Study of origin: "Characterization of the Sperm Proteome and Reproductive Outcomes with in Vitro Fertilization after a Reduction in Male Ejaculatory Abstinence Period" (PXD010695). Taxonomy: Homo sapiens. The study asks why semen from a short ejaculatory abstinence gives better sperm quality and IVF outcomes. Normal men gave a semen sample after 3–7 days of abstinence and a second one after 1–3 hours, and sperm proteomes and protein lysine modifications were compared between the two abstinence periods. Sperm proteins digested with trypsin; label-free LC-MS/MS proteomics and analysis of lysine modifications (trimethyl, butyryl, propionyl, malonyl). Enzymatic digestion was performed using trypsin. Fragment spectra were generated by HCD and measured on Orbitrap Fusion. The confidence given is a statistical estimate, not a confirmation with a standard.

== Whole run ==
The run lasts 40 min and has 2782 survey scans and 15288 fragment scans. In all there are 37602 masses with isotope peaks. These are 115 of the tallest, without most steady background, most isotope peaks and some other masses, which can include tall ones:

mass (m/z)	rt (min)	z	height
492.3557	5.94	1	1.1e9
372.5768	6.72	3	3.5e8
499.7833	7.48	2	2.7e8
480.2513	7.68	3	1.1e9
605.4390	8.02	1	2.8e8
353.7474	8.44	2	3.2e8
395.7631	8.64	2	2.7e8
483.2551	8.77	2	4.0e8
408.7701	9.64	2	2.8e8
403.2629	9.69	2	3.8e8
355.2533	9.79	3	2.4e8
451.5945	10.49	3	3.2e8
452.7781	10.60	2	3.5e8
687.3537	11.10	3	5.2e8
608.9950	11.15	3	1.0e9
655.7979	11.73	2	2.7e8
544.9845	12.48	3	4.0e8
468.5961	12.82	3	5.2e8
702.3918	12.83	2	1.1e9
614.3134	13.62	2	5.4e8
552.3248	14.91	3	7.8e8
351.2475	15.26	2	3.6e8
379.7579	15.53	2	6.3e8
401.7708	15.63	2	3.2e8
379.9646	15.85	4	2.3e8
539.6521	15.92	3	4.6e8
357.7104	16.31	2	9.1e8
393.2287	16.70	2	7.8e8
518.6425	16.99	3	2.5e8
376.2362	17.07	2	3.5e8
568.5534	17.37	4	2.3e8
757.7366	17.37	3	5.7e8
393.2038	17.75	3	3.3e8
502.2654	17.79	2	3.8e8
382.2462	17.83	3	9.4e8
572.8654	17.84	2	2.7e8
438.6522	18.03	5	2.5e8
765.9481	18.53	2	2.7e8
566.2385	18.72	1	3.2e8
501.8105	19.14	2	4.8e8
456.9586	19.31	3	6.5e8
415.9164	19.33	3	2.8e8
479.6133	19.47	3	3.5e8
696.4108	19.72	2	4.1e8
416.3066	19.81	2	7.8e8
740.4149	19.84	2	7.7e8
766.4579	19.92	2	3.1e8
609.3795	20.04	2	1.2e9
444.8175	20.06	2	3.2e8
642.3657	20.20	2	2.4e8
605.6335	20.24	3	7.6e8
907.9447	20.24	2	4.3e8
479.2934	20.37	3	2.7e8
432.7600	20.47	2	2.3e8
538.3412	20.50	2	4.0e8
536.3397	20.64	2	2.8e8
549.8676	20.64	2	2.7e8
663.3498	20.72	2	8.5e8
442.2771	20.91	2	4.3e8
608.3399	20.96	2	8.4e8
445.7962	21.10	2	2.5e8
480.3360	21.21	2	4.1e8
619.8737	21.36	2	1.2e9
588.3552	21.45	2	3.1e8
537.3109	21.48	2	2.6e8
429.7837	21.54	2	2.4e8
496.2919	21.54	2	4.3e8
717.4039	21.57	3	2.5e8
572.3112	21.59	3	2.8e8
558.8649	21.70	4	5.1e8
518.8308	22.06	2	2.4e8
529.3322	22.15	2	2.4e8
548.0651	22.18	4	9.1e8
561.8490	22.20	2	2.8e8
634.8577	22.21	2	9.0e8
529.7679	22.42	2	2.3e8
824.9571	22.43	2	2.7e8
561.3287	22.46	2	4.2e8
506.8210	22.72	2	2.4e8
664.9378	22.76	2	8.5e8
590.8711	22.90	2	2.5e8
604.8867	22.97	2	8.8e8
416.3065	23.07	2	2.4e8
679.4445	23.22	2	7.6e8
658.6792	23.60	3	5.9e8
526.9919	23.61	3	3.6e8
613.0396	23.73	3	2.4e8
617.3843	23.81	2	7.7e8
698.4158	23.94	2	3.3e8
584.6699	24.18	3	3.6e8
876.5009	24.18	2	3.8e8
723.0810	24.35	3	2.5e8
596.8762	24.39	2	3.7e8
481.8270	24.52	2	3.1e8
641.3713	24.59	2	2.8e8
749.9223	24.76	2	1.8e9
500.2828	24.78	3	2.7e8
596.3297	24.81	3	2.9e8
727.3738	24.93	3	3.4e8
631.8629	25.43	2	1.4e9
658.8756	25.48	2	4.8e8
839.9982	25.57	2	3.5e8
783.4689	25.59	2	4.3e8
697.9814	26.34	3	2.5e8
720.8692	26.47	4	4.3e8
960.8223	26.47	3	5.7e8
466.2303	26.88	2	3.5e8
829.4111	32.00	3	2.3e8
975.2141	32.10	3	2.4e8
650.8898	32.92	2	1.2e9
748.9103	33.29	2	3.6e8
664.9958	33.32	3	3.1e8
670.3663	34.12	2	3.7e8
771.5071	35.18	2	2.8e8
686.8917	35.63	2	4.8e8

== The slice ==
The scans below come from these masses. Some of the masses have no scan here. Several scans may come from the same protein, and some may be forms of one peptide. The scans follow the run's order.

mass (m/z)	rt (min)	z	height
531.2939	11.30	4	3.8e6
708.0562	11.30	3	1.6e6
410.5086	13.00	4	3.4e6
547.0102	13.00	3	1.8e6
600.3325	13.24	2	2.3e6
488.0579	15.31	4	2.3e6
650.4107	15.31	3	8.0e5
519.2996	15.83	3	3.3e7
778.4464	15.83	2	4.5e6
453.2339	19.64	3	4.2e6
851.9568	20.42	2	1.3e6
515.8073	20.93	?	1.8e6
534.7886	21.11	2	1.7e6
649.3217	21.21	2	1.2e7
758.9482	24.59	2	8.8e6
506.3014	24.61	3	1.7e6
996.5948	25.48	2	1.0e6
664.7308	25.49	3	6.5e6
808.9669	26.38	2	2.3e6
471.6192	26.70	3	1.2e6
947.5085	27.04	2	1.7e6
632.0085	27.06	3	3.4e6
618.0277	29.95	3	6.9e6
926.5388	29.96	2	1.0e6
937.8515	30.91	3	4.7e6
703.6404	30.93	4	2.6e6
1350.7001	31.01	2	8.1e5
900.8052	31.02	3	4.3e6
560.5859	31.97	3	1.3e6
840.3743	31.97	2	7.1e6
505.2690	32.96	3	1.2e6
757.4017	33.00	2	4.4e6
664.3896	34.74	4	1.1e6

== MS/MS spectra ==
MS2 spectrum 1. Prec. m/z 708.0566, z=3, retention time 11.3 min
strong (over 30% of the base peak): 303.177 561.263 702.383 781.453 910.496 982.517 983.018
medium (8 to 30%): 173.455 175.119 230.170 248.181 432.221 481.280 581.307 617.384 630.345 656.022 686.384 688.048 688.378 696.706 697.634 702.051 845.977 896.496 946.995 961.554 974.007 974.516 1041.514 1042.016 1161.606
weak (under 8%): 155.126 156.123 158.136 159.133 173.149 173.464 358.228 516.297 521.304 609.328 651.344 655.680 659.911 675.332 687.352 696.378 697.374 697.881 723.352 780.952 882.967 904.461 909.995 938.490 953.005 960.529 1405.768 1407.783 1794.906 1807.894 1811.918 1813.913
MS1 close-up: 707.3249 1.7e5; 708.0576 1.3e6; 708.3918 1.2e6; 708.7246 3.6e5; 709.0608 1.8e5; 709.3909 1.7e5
Possible sequences:
1. [+229.1629]-QMK[+229.1629]DK[+229.1629]QDEEQR | 99%
Matched peaks: y1 175.12 | whole tag 230.17 | y2 303.18 | b1 358.23 | y3 432.22 | b4++ 481.28 | y4 561.26 | y7++ 581.31 | b5++ 659.91 | precursor-H2O+++ 702.05 | precursor-NH3+++ 702.38 | b7++ 781.45 | b8++ 845.98 | y10++ 882.97 | b9++ 910.50 | b4 961.55 | b10++ 974.52 | y7 1161.61

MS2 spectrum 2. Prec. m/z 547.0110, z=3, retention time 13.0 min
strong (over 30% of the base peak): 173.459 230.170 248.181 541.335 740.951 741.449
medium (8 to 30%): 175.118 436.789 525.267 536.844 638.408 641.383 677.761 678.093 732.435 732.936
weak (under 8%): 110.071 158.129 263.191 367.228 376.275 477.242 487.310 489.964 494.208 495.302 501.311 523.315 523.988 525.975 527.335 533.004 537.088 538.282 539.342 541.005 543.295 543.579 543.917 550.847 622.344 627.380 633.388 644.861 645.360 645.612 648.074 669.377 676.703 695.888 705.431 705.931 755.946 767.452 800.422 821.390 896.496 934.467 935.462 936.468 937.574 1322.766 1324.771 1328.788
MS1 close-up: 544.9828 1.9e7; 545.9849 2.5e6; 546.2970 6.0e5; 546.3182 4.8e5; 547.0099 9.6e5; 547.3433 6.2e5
Possible sequences:
1. [+229.1629]-RK[+229.1629]EEVYK[+229.1629] | 99%
Matched peaks: whole tag 230.17 | y1 376.28 | b3++ 436.79 | b4++ 501.31 | y2 539.34 | precursor-H2O+++ 541.01 | precursor-NH3+++ 541.34 | b5++ 550.85 | y6++ 627.38 | y3 638.41 | y4 767.45 | y5 896.50

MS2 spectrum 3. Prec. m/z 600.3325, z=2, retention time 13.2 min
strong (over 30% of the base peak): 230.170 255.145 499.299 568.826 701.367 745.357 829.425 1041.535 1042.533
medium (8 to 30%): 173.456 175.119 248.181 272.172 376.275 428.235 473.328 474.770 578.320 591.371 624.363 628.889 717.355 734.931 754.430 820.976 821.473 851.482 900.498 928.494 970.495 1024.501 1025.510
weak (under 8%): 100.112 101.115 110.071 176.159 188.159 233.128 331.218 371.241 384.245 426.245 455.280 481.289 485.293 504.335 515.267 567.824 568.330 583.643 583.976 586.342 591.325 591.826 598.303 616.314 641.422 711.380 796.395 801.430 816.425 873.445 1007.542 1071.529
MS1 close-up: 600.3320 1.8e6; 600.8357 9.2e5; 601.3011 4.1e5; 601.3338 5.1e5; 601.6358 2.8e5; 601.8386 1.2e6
Possible sequences:
1. [+229.1629]-PGTTDQVPR | 99%
Matched peaks: y1 175.12 | whole tag 230.17 | y2-NH3 255.15 | y2 272.17 | y3 371.24 | b2 384.25 | y4-H2O 481.29 | b3 485.29 | y4 499.30 | b4-H2O 568.33 | b4 586.34 | precursor-H2O++ 591.33 | precursor-H2O++ M+1 591.83 | b5 701.37 | a6 801.43 | y7 816.43 | b6 829.43 | y8 873.45 | a7 900.50 | b7 928.49 | b8-H2O 1007.54

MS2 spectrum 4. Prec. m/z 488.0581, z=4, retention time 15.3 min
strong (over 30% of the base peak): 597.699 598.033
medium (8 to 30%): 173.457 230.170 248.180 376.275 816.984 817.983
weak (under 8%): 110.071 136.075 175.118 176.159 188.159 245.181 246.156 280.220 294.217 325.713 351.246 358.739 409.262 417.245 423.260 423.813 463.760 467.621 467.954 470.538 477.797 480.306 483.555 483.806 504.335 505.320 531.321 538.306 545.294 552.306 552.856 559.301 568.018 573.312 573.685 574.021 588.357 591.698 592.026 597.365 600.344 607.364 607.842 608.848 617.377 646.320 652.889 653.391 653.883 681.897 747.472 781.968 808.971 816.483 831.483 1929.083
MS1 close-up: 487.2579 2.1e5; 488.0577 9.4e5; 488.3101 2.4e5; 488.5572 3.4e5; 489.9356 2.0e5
Possible sequences:
1. [+229.1629]-K[+229.1629]EEEELK[+229.1629]K[+229.1629] | 90%
Matched peaks: whole tag 230.17 | y2+++ 245.18 | b1++ 294.22 | b2++ 358.74 | y1 376.28 | b3++ 423.26 | y3++ 423.81 | precursor-H2O++++ 483.56 | precursor-NH3++++ 483.81 | b5++ 552.31 | y5++ 552.86 | b6++ 608.85 | y6++ 617.38 | y7++ 681.90

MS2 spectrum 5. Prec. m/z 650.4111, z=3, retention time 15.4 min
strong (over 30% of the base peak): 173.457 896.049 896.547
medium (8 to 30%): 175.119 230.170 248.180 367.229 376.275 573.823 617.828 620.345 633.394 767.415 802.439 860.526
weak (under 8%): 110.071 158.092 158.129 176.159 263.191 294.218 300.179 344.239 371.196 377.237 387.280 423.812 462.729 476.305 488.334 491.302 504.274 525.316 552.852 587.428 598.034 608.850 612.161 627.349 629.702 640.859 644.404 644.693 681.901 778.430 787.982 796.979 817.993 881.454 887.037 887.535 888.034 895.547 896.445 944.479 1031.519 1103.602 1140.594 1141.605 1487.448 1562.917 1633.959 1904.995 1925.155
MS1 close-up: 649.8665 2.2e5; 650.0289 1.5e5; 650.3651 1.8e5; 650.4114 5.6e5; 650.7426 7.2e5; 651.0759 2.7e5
The same neutral mass as scan 4, in a different charge state and at about the same time. Recurring here: scan 4's b1++, b6++, y1, y3++, y5++ and y7++.
Possible sequences:
1. [+229.1629]-K[+229.1629]EEEELK[+229.1629]K[+229.1629] | 90%
Matched peaks: whole tag 230.17 | b1++ 294.22 | y1 376.28 | y3++ 423.81 | y4++ 488.33 | y5++ 552.85 | b1 587.43 | b6++ 608.85 | precursor-H2O+++ 644.40 | y7++ 681.90 | b5 1103.60

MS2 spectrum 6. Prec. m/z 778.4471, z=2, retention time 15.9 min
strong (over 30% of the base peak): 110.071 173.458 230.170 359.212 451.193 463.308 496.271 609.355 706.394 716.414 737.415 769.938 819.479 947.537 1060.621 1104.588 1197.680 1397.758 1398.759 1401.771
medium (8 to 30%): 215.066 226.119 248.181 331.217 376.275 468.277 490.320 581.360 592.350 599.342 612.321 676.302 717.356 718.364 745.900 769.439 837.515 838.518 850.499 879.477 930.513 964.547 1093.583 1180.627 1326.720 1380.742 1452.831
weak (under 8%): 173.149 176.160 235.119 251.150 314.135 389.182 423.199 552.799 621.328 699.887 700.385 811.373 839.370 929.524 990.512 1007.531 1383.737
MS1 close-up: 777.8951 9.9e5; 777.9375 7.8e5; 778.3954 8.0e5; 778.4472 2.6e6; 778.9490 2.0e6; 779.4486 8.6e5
Possible sequences:
1. [+229.1629]-EHIQLNESK[+229.1629] | 99%
Matched peaks: Imm-H 110.07 | whole tag 230.17 | internal-HI 251.15 | a1 331.22 | b1 359.21 | y1 376.28 | y2 463.31 | a2 468.28 | b2 496.27 | a3 581.36 | y3 592.35 | y8++ 599.34 | b3 609.36 | y4 706.39 | b4 737.42 | precursor-H2O++ 769.44 | precursor-NH3++ 769.94 | y5 819.48 | b5 850.50 | y6-H2O 929.52 | y6-NH3 930.51 | y6 947.54 | b6 964.55 | y7 1060.62 | b7 1093.58 | b8 1180.63 | y8 1197.68

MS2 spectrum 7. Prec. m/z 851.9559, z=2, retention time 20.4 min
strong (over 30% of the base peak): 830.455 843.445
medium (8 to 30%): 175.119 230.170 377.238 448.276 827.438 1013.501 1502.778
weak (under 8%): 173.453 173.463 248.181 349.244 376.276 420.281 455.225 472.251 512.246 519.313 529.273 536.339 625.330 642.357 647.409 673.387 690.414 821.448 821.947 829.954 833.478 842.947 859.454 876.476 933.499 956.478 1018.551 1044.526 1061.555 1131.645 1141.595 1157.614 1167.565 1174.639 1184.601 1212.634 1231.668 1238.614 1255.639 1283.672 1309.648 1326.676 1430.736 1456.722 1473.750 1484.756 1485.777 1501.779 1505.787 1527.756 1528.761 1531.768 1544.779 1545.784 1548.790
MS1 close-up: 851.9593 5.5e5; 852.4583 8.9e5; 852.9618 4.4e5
Possible sequences: unassigned

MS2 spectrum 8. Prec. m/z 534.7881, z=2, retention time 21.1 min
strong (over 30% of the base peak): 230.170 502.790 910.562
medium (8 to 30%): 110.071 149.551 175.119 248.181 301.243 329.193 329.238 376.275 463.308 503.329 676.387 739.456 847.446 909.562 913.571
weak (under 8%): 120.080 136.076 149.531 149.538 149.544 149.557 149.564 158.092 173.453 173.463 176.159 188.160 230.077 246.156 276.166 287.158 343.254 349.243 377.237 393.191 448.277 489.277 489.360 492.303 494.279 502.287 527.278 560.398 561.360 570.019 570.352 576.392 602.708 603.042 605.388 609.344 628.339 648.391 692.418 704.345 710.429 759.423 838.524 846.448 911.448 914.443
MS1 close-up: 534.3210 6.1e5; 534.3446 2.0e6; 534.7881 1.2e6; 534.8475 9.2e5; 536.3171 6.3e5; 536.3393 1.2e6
Possible sequences:
1. [+229.1629]-FALDM[+15.9949]AR | 90%
Matched peaks: Imm-F 120.08 | y1-NH3 158.09 | y1 175.12 | whole tag 230.17 | y2 246.16 | y3-CH4SO 329.19 | a1 349.24 | b1 377.24 | y3 393.19 | b2 448.28 | precursor-CH4SO++ 502.79 | b3 561.36 | y6-CH4SO 628.34 | a4 648.39 | b4 676.39 | b5-CH4SO 759.42

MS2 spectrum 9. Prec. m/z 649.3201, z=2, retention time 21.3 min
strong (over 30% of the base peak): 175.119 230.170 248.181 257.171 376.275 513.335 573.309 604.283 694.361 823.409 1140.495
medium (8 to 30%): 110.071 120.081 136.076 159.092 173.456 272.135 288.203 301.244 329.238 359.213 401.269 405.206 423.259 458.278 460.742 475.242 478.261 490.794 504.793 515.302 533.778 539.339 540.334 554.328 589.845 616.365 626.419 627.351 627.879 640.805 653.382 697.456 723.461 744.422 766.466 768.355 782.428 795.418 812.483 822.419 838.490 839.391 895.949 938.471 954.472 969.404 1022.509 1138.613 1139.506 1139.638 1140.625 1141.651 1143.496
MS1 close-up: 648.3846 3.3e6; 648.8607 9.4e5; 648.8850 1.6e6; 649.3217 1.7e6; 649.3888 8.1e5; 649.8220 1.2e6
Possible sequences:
1. [+229.1629]-VSYDEWNR | 95%
Matched peaks: Imm-Y 136.08 | Imm-W 159.09 | y1 175.12 | whole tag 230.17 | y2-NH3 272.14 | a1 301.24 | b1 329.24 | y3 475.24 | y4 604.28 | precursor-NH3++ 640.81 | b4 694.36 | b5 823.41 | y7 969.40

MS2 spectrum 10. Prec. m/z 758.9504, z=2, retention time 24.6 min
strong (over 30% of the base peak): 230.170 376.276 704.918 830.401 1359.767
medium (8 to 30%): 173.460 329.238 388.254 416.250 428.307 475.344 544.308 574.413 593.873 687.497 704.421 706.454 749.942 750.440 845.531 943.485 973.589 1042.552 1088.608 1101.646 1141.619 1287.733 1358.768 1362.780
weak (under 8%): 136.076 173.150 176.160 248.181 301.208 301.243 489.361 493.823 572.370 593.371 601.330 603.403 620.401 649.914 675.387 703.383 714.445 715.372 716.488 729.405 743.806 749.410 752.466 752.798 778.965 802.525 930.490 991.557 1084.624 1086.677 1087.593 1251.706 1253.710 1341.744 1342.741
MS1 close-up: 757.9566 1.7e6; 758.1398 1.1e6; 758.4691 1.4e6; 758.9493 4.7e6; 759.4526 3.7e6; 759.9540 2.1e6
Possible sequences:
1. [+229.1629]-WQGNDIVVK[+229.1629] | 99%
Matched peaks: whole tag 230.17 | y1 376.28 | a1 388.25 | b1 416.25 | y2 475.34 | b2 544.31 | y3 574.41 | b3 601.33 | y4 687.50 | b4 715.37 | precursor-H2O++ 749.94 | precursor-NH3++ 750.44 | y5 802.53 | b5 830.40 | b6 943.49 | y7 973.59 | b7 1042.55 | y8-NH3 1084.62 | y8 1101.65 | b8 1141.62
Further peaks fit a co-eluting peptide: [+229.1629]-AMLQEQVLK[+229.1629] (2+, m/z 759.46): y2 489.36 | y4 716.49 | y5 845.53 | b6 930.49 | y7 1086.68

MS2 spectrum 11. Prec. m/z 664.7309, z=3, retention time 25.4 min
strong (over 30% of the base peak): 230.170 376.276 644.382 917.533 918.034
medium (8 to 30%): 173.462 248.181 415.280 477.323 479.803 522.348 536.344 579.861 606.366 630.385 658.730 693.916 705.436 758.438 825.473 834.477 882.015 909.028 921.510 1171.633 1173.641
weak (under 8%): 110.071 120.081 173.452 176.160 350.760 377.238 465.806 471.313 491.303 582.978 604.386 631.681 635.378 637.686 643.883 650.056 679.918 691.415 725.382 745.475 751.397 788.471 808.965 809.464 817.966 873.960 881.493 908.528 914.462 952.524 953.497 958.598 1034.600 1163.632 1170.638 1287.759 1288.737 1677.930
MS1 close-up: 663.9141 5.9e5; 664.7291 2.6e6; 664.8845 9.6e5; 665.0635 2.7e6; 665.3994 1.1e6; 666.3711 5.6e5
Possible sequences:
1. [+229.1629]-LK[+229.1629]EELSEVETK[+229.1629] | 99%
Matched peaks: whole tag 230.17 | b2++ 350.76 | y1 376.28 | b3++ 415.28 | y2 477.32 | b4++ 479.80 | b5++ 536.34 | b6++ 579.86 | y3 606.37 | b7-H2O++ 635.38 | b7++ 644.38 | precursor-H2O+++ 658.73 | b8++ 693.92 | y4 705.44 | b9++ 758.44 | b10++ 808.97 | b10++ M+1 809.46 | y10++ 825.47 | y5 834.48 | y6 921.51 | b4 958.60 | y7 1034.60 | y8 1163.63 | b7 1287.76

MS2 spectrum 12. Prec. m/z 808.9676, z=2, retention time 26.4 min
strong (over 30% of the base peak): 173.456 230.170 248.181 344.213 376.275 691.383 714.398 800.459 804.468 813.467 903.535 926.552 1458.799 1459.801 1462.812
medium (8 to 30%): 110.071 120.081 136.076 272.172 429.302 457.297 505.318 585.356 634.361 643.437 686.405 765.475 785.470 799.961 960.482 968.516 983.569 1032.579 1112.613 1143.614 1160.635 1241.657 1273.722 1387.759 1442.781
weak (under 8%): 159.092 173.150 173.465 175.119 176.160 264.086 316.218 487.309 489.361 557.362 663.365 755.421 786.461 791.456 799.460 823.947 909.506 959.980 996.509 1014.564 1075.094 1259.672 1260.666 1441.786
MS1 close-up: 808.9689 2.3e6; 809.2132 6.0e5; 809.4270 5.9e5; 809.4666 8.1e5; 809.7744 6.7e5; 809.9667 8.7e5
Possible sequences:
1. [+229.1629]-NLQEVLGEEK[+229.1629] | 99%
Matched peaks: whole tag 230.17 | a1 316.22 | b1 344.21 | y1 376.28 | a2 429.30 | b2 457.30 | y2-H2O 487.31 | y2 505.32 | a3 557.36 | b3 585.36 | y3 634.36 | a4 686.41 | y4 691.38 | b4 714.40 | a5 785.47 | y5-H2O 786.46 | precursor-H2O++ 799.96 | precursor-NH3++ 800.46 | y5 804.47 | b5 813.47 | y6 903.54 | b6 926.55 | b7 983.57 | y7-H2O 1014.56 | y7 1032.58 | b8 1112.61 | y8-NH3 1143.61 | y8 1160.64 | b9 1241.66 | y9 1273.72

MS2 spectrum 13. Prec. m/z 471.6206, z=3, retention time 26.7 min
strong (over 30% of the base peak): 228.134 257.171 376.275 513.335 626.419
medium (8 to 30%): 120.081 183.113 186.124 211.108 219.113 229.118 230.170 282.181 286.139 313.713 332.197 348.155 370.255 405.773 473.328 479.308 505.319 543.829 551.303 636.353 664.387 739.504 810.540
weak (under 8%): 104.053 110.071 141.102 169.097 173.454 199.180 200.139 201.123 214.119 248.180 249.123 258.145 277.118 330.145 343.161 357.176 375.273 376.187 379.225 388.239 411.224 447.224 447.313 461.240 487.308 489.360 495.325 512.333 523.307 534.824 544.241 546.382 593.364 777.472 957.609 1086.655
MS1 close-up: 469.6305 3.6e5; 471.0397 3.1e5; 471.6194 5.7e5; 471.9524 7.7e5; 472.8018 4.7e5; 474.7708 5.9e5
Possible sequences:
1. LNVEFALIHK[+229.1629] | 99%
Matched peaks: Imm-H 110.07 | Imm-F 120.08 | internal-NV-CO 186.12 | a2 200.14 | internal-VE-CO 201.12 | b2-NH3 211.11 | internal-NV 214.12 | internal-FA 219.11 | b2 228.13 | internal-VE 229.12 | whole tag 230.17 | internal-EF-CO 249.12 | y2++ 257.17 | internal-EF 277.12 | y3++ 313.71 | internal-EFA-H2O 330.15 | internal-FAL 332.20 | internal-NVE 343.16 | internal-EFA 348.16 | y4++ 370.26 | internal-VEF 376.19 | y1 376.28 | y5++ 405.77 | internal-VEFA 447.22 | internal-EFAL 461.24 | y6++ 479.31 | y2-H2O 495.33 | y2 513.34 | y7-H2O++ 534.82 | y7++ 543.83 | y8++ 593.36 | y3 626.42 | y4 739.50 | y5 810.54 | y6 957.61 | y7 1086.66

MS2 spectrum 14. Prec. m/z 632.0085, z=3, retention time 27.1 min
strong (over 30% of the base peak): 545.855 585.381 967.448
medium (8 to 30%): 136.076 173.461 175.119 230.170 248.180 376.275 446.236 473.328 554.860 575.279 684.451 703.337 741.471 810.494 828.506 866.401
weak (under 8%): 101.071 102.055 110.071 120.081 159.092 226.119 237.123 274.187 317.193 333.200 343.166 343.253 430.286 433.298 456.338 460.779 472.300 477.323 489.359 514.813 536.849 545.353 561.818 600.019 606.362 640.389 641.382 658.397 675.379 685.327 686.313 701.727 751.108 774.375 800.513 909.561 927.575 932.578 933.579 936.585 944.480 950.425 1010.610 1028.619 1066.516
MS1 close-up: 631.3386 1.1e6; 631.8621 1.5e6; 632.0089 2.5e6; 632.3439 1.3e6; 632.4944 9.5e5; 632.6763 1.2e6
Possible sequences:
1. [+229.1629]-LLEVGSVTYQEEAAR | 99%
Matched peaks: Imm-Q 101.07 | Imm-E 102.06 | Imm-Y 136.08 | y1 175.12 | whole tag 230.17 | y3 317.19 | y6-H2O++ 343.17 | b1 343.25 | y4 446.24 | b2 456.34 | y5 575.28 | b3 585.38 | b4 684.45 | y6-H2O 685.33 | y6-NH3 686.31 | y6 703.34 | b5 741.47 | a6 800.51 | b6-H2O 810.49 | b6 828.51 | y7 866.40 | b7-H2O 909.56 | b7 927.58 | y8-NH3 950.43 | y8 967.45 | b8-H2O 1010.61 | b8 1028.62 | y9 1066.52

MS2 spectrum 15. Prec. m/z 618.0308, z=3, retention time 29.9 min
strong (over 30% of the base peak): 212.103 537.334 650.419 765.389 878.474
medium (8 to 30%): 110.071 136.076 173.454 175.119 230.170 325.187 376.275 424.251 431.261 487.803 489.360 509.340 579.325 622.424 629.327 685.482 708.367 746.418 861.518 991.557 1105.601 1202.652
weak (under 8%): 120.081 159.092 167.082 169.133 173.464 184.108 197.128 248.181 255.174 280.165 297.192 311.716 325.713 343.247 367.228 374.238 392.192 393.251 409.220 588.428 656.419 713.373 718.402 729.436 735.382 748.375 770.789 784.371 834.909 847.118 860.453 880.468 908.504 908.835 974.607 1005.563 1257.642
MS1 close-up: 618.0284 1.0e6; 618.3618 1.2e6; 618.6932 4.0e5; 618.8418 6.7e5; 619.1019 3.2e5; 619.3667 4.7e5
Possible sequences:
1. [+229.1629]-HGLIPNLLGEGIYAR | 90%
Matched peaks: Imm-H 110.07 | Imm-Y 136.08 | y1 175.12 | internal-PN-CO 184.11 | internal-PN 212.10 | whole tag 230.17 | internal-IPN 325.19 | b4++ 325.71 | b1 367.23 | b5++ 374.24 | y3-NH3 392.19 | y3 409.22 | b2 424.25 | b6++ 431.26 | b7++ 487.80 | a3 509.34 | b3 537.33 | y5 579.33 | a4 622.42 | b4 650.42 | y6 708.37 | y7 765.39 | b6 861.52 | y8 878.47 | b7 974.61 | y9 991.56 | y10 1105.60 | y11 1202.65

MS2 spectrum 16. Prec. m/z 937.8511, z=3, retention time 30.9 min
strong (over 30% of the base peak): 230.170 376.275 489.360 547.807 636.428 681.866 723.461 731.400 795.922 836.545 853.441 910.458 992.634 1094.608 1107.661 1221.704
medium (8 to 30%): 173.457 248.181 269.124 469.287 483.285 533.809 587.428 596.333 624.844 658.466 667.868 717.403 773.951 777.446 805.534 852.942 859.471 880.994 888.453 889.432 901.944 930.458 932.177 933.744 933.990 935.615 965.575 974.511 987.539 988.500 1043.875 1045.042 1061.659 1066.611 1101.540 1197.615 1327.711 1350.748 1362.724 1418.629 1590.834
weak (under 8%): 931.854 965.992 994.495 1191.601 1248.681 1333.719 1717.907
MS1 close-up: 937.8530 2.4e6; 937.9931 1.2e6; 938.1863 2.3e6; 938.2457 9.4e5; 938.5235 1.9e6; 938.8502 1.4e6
Possible sequences:
1. [+229.1629]-K[+229.1629]AFC[+57.0215]EPGNVENN[+0.9840]GVLSFIK[+229.1629] | 99%
Matched peaks: whole tag 230.17 | internal-PGN 269.12 | y1 376.28 | b4++ 483.29 | y2 489.36 | b5++ 547.81 | b1 587.43 | b6++ 596.33 | b7++ 624.84 | y3 636.43 | b2 658.47 | b8++ 681.87 | y4 723.46 | b9++ 731.40 | b10++ 795.92 | b3 805.53 | y5 836.55 | b11++ 852.94 | b11++ M+1 853.44 | y14++ 859.47 | b12-NH3++ 901.94 | b12++ 910.46 | b13-NH3++ 930.46 | precursor-H2O+++ 931.85 | precursor-NH3+++ 932.18 | y6 935.62 | b14++ 988.50 | y7 992.63 | b15++ 1045.04 | a5 1066.61 | b5 1094.61 | y8 1107.66 | y9 1221.70 | b7 1248.68 | y10-NH3 1333.72 | y10 1350.75 | b8 1362.72 | b10 1590.83

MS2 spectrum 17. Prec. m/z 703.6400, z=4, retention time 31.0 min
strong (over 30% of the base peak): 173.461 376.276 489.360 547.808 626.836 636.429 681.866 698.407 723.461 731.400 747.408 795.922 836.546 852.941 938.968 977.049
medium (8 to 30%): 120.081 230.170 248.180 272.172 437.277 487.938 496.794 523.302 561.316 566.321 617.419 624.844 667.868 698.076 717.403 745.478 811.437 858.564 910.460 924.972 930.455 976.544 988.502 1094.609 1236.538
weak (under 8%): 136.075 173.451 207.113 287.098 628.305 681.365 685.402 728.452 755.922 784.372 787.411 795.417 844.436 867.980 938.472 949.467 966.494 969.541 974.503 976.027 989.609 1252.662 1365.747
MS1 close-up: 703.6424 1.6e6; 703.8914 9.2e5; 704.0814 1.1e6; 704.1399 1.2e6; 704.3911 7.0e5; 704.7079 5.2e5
The same neutral mass as scan 16, at another charge and at about the same time. Shared peaks include scan 16's b11++, b12++, b14++, y1, y2, y3, y4 and y5.
Possible sequences:
1. [+229.1629]-K[+229.1629]AFC[+57.0215]EPGNVENN[+0.9840]GVLSFIK[+229.1629] | 95%
Matched peaks: Imm-F 120.08 | whole tag 230.17 | internal-NN[+0.9840]G 287.10 | y1 376.28 | y2 489.36 | b5++ 547.81 | b7++ 624.84 | y3 636.43 | b8++ 681.87 | y4 723.46 | b9++ 731.40 | b10-NH3++ 787.41 | b10++ 795.92 | y5 836.55 | b11-NH3++ 844.44 | b11++ 852.94 | b12++ 910.46 | b13-NH3++ 930.46 | b13++ 938.97 | b14++ 988.50 | b5 1094.61

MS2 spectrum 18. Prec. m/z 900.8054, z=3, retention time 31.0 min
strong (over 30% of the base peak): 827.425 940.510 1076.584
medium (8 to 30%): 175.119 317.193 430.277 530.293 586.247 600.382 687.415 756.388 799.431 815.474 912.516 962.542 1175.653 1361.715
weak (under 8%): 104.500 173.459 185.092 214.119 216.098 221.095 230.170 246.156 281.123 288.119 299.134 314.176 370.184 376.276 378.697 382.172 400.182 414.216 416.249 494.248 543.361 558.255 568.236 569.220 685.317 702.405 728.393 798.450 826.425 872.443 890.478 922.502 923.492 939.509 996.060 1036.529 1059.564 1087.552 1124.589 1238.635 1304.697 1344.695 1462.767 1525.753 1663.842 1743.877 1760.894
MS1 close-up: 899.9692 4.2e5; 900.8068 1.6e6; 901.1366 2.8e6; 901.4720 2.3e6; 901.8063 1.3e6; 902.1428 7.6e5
Possible sequences:
1. [+229.1629]-WNPEALPSNTGEVNFQSGIIAAR | 99%
Matched peaks: y1 175.12 | internal-PS 185.09 | internal-VN 214.12 | internal-NT 216.10 | whole tag 230.17 | y2 246.16 | internal-PSN-H2O 281.12 | internal-TGE 288.12 | internal-PSN 299.13 | y3 317.19 | internal-PSNT 400.18 | b1 416.25 | y4 430.28 | b2 530.29 | y5 543.36 | internal-PSNTGE 586.25 | y6 600.38 | y7 687.42 | a4 728.39 | b4 756.39 | y8-NH3 798.45 | a5 799.43 | y8 815.47 | b5 827.43 | y17-NH3++ 872.44 | a6 912.52 | b6-H2O 922.50 | b6 940.51 | y9 962.54 | y10-NH3 1059.56 | y10 1076.58 | b8 1124.59 | y11 1175.65 | b9 1238.64 | y12 1304.70 | y13-NH3 1344.70 | y13 1361.72 | y14 1462.77 | b12 1525.75 | y16 1663.84 | y17-NH3 1743.88 | y17 1760.89

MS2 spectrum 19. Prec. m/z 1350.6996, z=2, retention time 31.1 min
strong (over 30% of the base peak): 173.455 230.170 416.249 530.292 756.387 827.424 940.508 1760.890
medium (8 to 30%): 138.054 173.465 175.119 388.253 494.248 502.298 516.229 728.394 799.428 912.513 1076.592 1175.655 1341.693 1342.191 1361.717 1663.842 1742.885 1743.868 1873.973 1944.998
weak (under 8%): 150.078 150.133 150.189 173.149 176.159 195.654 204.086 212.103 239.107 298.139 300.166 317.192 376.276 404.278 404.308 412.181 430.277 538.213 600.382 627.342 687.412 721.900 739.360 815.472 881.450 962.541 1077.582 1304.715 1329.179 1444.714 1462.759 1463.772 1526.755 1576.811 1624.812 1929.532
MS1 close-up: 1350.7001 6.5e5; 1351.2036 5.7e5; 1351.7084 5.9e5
The same neutral mass as scan 18, at another charge and at about the same time. Shared peaks include scan 18's y8, y9, y10, y11, y13, y14, y16 and y17.
Possible sequences:
1. [+229.1629]-WNPEALPSNTGEVNFQSGIIAAR | 99%
Matched peaks: y1 175.12 | internal-NP 212.10 | whole tag 230.17 | internal-PEA 298.14 | y3-NH3 300.17 | y3 317.19 | a1 388.25 | internal-NPEA 412.18 | b1 416.25 | y4 430.28 | a2 502.30 | b2 530.29 | y6 600.38 | b3 627.34 | y7 687.41 | a4 728.39 | b4-NH3 739.36 | b4 756.39 | a5 799.43 | y8 815.47 | b5 827.42 | a6 912.51 | b6 940.51 | y9 962.54 | y10 1076.59 | y11 1175.66 | precursor-H2O++ 1341.69 | precursor-NH3++ 1342.19 | y13 1361.72 | y14 1462.76 | y14 M+1 1463.77 | y15 1576.81 | b13 1624.81 | y16 1663.84 | y17-H2O 1742.89 | y17-NH3 1743.87 | y17 1760.89 | y18 1873.97 | y19 1945.00

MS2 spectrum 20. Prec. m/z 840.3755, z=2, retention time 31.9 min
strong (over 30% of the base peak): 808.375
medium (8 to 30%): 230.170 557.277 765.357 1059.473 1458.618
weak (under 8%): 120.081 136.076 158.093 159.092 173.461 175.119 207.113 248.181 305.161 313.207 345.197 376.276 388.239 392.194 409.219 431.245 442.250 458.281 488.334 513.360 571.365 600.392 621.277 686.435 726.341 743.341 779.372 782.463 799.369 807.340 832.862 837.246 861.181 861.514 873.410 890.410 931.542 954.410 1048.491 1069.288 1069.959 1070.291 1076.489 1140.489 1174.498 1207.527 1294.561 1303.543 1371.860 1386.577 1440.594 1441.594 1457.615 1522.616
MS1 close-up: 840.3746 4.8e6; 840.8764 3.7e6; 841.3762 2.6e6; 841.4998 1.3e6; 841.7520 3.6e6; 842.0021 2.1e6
Possible sequences:
1. [+229.1629]-M[+15.9949]EDGEFWMSFR | 99%
Matched peaks: Imm-F 120.08 | y1-NH3 158.09 | Imm-W 159.09 | y1 175.12 | whole tag 230.17 | y2-NH3 305.16 | y3-NH3 392.19 | y3 409.22 | b2-CH4SO 442.25 | b3-CH4SO 557.28 | b3 621.28 | y5 726.34 | b5-CH4SO 743.34 | b5 807.34 | precursor-CH4SO++ 808.38 | y6 873.41 | b6-CH4SO 890.41 | b6 954.41 | y8 1059.47 | b7-CH4SO 1076.49 | b7 1140.49 | y9 1174.50 | b8-CH4SO 1207.53 | b9-CH4SO 1294.56 | y10 1303.54

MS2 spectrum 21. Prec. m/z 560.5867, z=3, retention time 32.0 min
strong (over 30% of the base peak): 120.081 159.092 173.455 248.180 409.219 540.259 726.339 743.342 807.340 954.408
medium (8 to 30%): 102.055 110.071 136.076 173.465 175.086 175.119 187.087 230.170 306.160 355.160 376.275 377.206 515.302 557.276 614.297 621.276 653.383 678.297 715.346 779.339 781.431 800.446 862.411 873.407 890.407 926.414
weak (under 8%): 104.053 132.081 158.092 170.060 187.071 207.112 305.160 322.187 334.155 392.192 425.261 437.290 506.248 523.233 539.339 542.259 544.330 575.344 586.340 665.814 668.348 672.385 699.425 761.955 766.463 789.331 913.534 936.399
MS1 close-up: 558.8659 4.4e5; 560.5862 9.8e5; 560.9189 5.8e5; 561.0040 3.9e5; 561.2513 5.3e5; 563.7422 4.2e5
The same neutral mass as scan 20, at another charge and at about the same time. Recurring here: that scan's b3, b5, b6, y1, y3, y5 and y6.
Possible sequences:
1. [+229.1629]-M[+15.9949]EDGEFWMSFR | 99%
Matched peaks: Imm-E 102.06 | Imm-M 104.05 | Imm-F 120.08 | y1-NH3 158.09 | Imm-W 159.09 | y1 175.12 | internal-GE 187.07 | whole tag 230.17 | y2-NH3 305.16 | internal-FW-CO 306.16 | y2 322.19 | internal-FW 334.16 | y5-NH3++ 355.16 | b1 377.21 | y3-NH3 392.19 | y3 409.22 | b2 506.25 | y4-NH3 523.23 | y4 540.26 | b3-CH4SO 557.28 | b4-CH4SO 614.30 | b3 621.28 | b4 678.30 | y5 726.34 | b5-CH4SO 743.34 | a5 779.34 | b5-H2O 789.33 | b5 807.34 | y6 873.41 | b6-CH4SO 890.41 | a6 926.41 | b6-H2O 936.40 | b6 954.41

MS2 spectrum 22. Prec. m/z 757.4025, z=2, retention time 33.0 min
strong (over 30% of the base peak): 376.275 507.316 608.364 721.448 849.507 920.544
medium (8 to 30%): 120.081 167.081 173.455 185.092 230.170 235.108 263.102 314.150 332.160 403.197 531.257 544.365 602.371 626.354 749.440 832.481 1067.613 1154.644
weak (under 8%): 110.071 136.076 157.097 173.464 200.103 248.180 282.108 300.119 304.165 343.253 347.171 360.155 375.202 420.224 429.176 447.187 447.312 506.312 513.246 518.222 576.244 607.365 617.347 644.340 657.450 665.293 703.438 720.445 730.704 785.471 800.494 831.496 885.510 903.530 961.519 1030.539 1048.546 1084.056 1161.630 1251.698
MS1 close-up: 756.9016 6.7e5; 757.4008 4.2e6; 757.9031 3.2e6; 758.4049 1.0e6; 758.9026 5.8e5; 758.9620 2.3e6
Possible sequences:
1. DFPSFAQLTMK[+229.1629] | 99%
Matched peaks: Imm-F 120.08 | internal-PS-CO 157.10 | internal-PS-H2O 167.08 | internal-PS 185.09 | internal-AQ 200.10 | whole tag 230.17 | a2 235.11 | b2 263.10 | a3 332.16 | internal-FAQ 347.17 | b3 360.16 | y1 376.28 | internal-PSFA 403.20 | b4-H2O 429.18 | b4 447.19 | y2 507.32 | internal-PSFAQ 531.26 | b5-H2O 576.24 | y3 608.36 | y9-H2O++ 617.35 | y9++ 626.35 | internal-PSFAQL 644.34 | b6 665.29 | y4-H2O 703.44 | y4 721.45 | y5-H2O 831.50 | y5-NH3 832.48 | y5 849.51 | y6 920.54 | y7 1067.61 | y8 1154.64 | y9 1251.70

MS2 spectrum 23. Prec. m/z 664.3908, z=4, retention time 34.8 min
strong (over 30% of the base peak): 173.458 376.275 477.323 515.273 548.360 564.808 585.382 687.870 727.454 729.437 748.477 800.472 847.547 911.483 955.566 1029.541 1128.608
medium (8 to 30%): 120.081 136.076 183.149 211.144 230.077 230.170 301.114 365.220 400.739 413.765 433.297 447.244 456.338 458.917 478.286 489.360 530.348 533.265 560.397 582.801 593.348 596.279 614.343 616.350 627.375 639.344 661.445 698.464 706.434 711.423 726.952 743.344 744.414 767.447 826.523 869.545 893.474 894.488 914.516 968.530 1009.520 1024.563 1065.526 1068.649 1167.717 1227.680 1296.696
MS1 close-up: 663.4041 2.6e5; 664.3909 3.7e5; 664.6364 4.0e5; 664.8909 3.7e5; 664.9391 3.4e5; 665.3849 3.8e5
Possible sequences:
1. [+229.1629]-LLELQELVLPLVGN[+0.9840]HEGHGK[+229.1629] | 98%
Matched peaks: whole tag 230.17 | y1 376.28 | y2 433.30 | y6++ 447.24 | b2 456.34 | y11+++ 458.92 | y8++ 533.27 | y9++ 582.80 | b3 585.38 | y4 627.38 | y10++ 639.34 | y11++ 687.87 | b4 698.46 | y12++ 744.41 | b5 826.52 | y6 893.47 | b6 955.57 | y8 1065.53 | b7 1068.65 | b8 1167.72

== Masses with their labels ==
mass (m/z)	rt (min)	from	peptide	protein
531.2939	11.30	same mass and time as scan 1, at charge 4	[+229.1629]-QMK[+229.1629]DK[+229.1629]QDEEQR	CALR
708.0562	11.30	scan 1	[+229.1629]-QMK[+229.1629]DK[+229.1629]QDEEQR	CALR
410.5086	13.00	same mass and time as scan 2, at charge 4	[+229.1629]-RK[+229.1629]EEVYK[+229.1629]	CCDC22
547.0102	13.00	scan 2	[+229.1629]-RK[+229.1629]EEVYK[+229.1629]	CCDC22
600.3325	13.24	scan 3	[+229.1629]-PGTTDQVPR	DPYSL3
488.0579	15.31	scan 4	[+229.1629]-K[+229.1629]EEEELK[+229.1629]K[+229.1629]	EEA1
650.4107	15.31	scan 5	[+229.1629]-K[+229.1629]EEEELK[+229.1629]K[+229.1629]	EEA1
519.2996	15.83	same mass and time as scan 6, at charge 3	[+229.1629]-EHIQLNESK[+229.1629]	AGL
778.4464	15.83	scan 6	[+229.1629]-EHIQLNESK[+229.1629]	AGL
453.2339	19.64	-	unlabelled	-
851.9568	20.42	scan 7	unlabelled	-
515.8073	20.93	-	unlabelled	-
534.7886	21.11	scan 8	[+229.1629]-FALDM[+15.9949]AR	ILK
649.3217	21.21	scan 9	[+229.1629]-VSYDEWNR	AGL
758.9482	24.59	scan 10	[+229.1629]-WQGNDIVVK[+229.1629]	ILK
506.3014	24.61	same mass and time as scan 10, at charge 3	[+229.1629]-WQGNDIVVK[+229.1629]	ILK
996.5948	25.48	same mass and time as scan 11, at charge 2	[+229.1629]-LK[+229.1629]EELSEVETK[+229.1629]	EEA1
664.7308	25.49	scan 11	[+229.1629]-LK[+229.1629]EELSEVETK[+229.1629]	EEA1
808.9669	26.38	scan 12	[+229.1629]-NLQEVLGEEK[+229.1629]	YARS1
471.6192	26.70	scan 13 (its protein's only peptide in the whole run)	LNVEFALIHK[+229.1629]	PRPS2 (rests on one peptide)
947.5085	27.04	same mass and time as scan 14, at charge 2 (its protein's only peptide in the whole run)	[+229.1629]-LLEVGSVTYQEEAAR	ARHGEF37 (rests on one peptide)
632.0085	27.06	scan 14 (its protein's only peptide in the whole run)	[+229.1629]-LLEVGSVTYQEEAAR	ARHGEF37 (rests on one peptide)
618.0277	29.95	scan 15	[+229.1629]-HGLIPNLLGEGIYAR	AGL
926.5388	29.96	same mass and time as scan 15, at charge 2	[+229.1629]-HGLIPNLLGEGIYAR	AGL
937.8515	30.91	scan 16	[+229.1629]-K[+229.1629]AFC[+57.0215]EPGNVENN[+0.9840]GVLSFIK[+229.1629]	YARS1
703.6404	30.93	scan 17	[+229.1629]-K[+229.1629]AFC[+57.0215]EPGNVENN[+0.9840]GVLSFIK[+229.1629]	YARS1
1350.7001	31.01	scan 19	[+229.1629]-WNPEALPSNTGEVNFQSGIIAAR	AGL
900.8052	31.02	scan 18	[+229.1629]-WNPEALPSNTGEVNFQSGIIAAR	AGL
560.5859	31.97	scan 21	[+229.1629]-M[+15.9949]EDGEFWMSFR	CAPN1
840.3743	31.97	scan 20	[+229.1629]-M[+15.9949]EDGEFWMSFR	CAPN1
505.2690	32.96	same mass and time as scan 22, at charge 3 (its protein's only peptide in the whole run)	DFPSFAQLTMK[+229.1629]	MVD (rests on one peptide)
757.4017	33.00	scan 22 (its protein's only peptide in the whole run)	DFPSFAQLTMK[+229.1629]	MVD (rests on one peptide)
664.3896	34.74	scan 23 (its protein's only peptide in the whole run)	[+229.1629]-LLELQELVLPLVGN[+0.9840]HEGHGK[+229.1629]	GOLGA6A (or a close relative) (rests on one peptide)

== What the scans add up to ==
- Scans 4, 5 and 11: 2 peptides of Early endosome antigen 1 (EEA1, Q15075). These scans cover residues 377-387 and 1202-1209 of its 1411 residues.
- Scans 6, 9, 15, 18 and 19: 4 peptides of Glycogen debranching enzyme (AGL, P35573). These scans cover residues 680-702, 808-816, 1133-1147 and 1322-1329 of its 1532 residues.
- Scans 8 and 10: 2 peptides of Scaffold protein ILK (ILK, Q13418). These scans cover residues 212-220 and 297-303 of its 452 residues.
- Scans 12, 16 and 17: 2 peptides of Tyrosine--tRNA ligase, cytoplasmic (YARS1, P54577). These scans cover residues 17-26 and 247-265 of its 528 residues.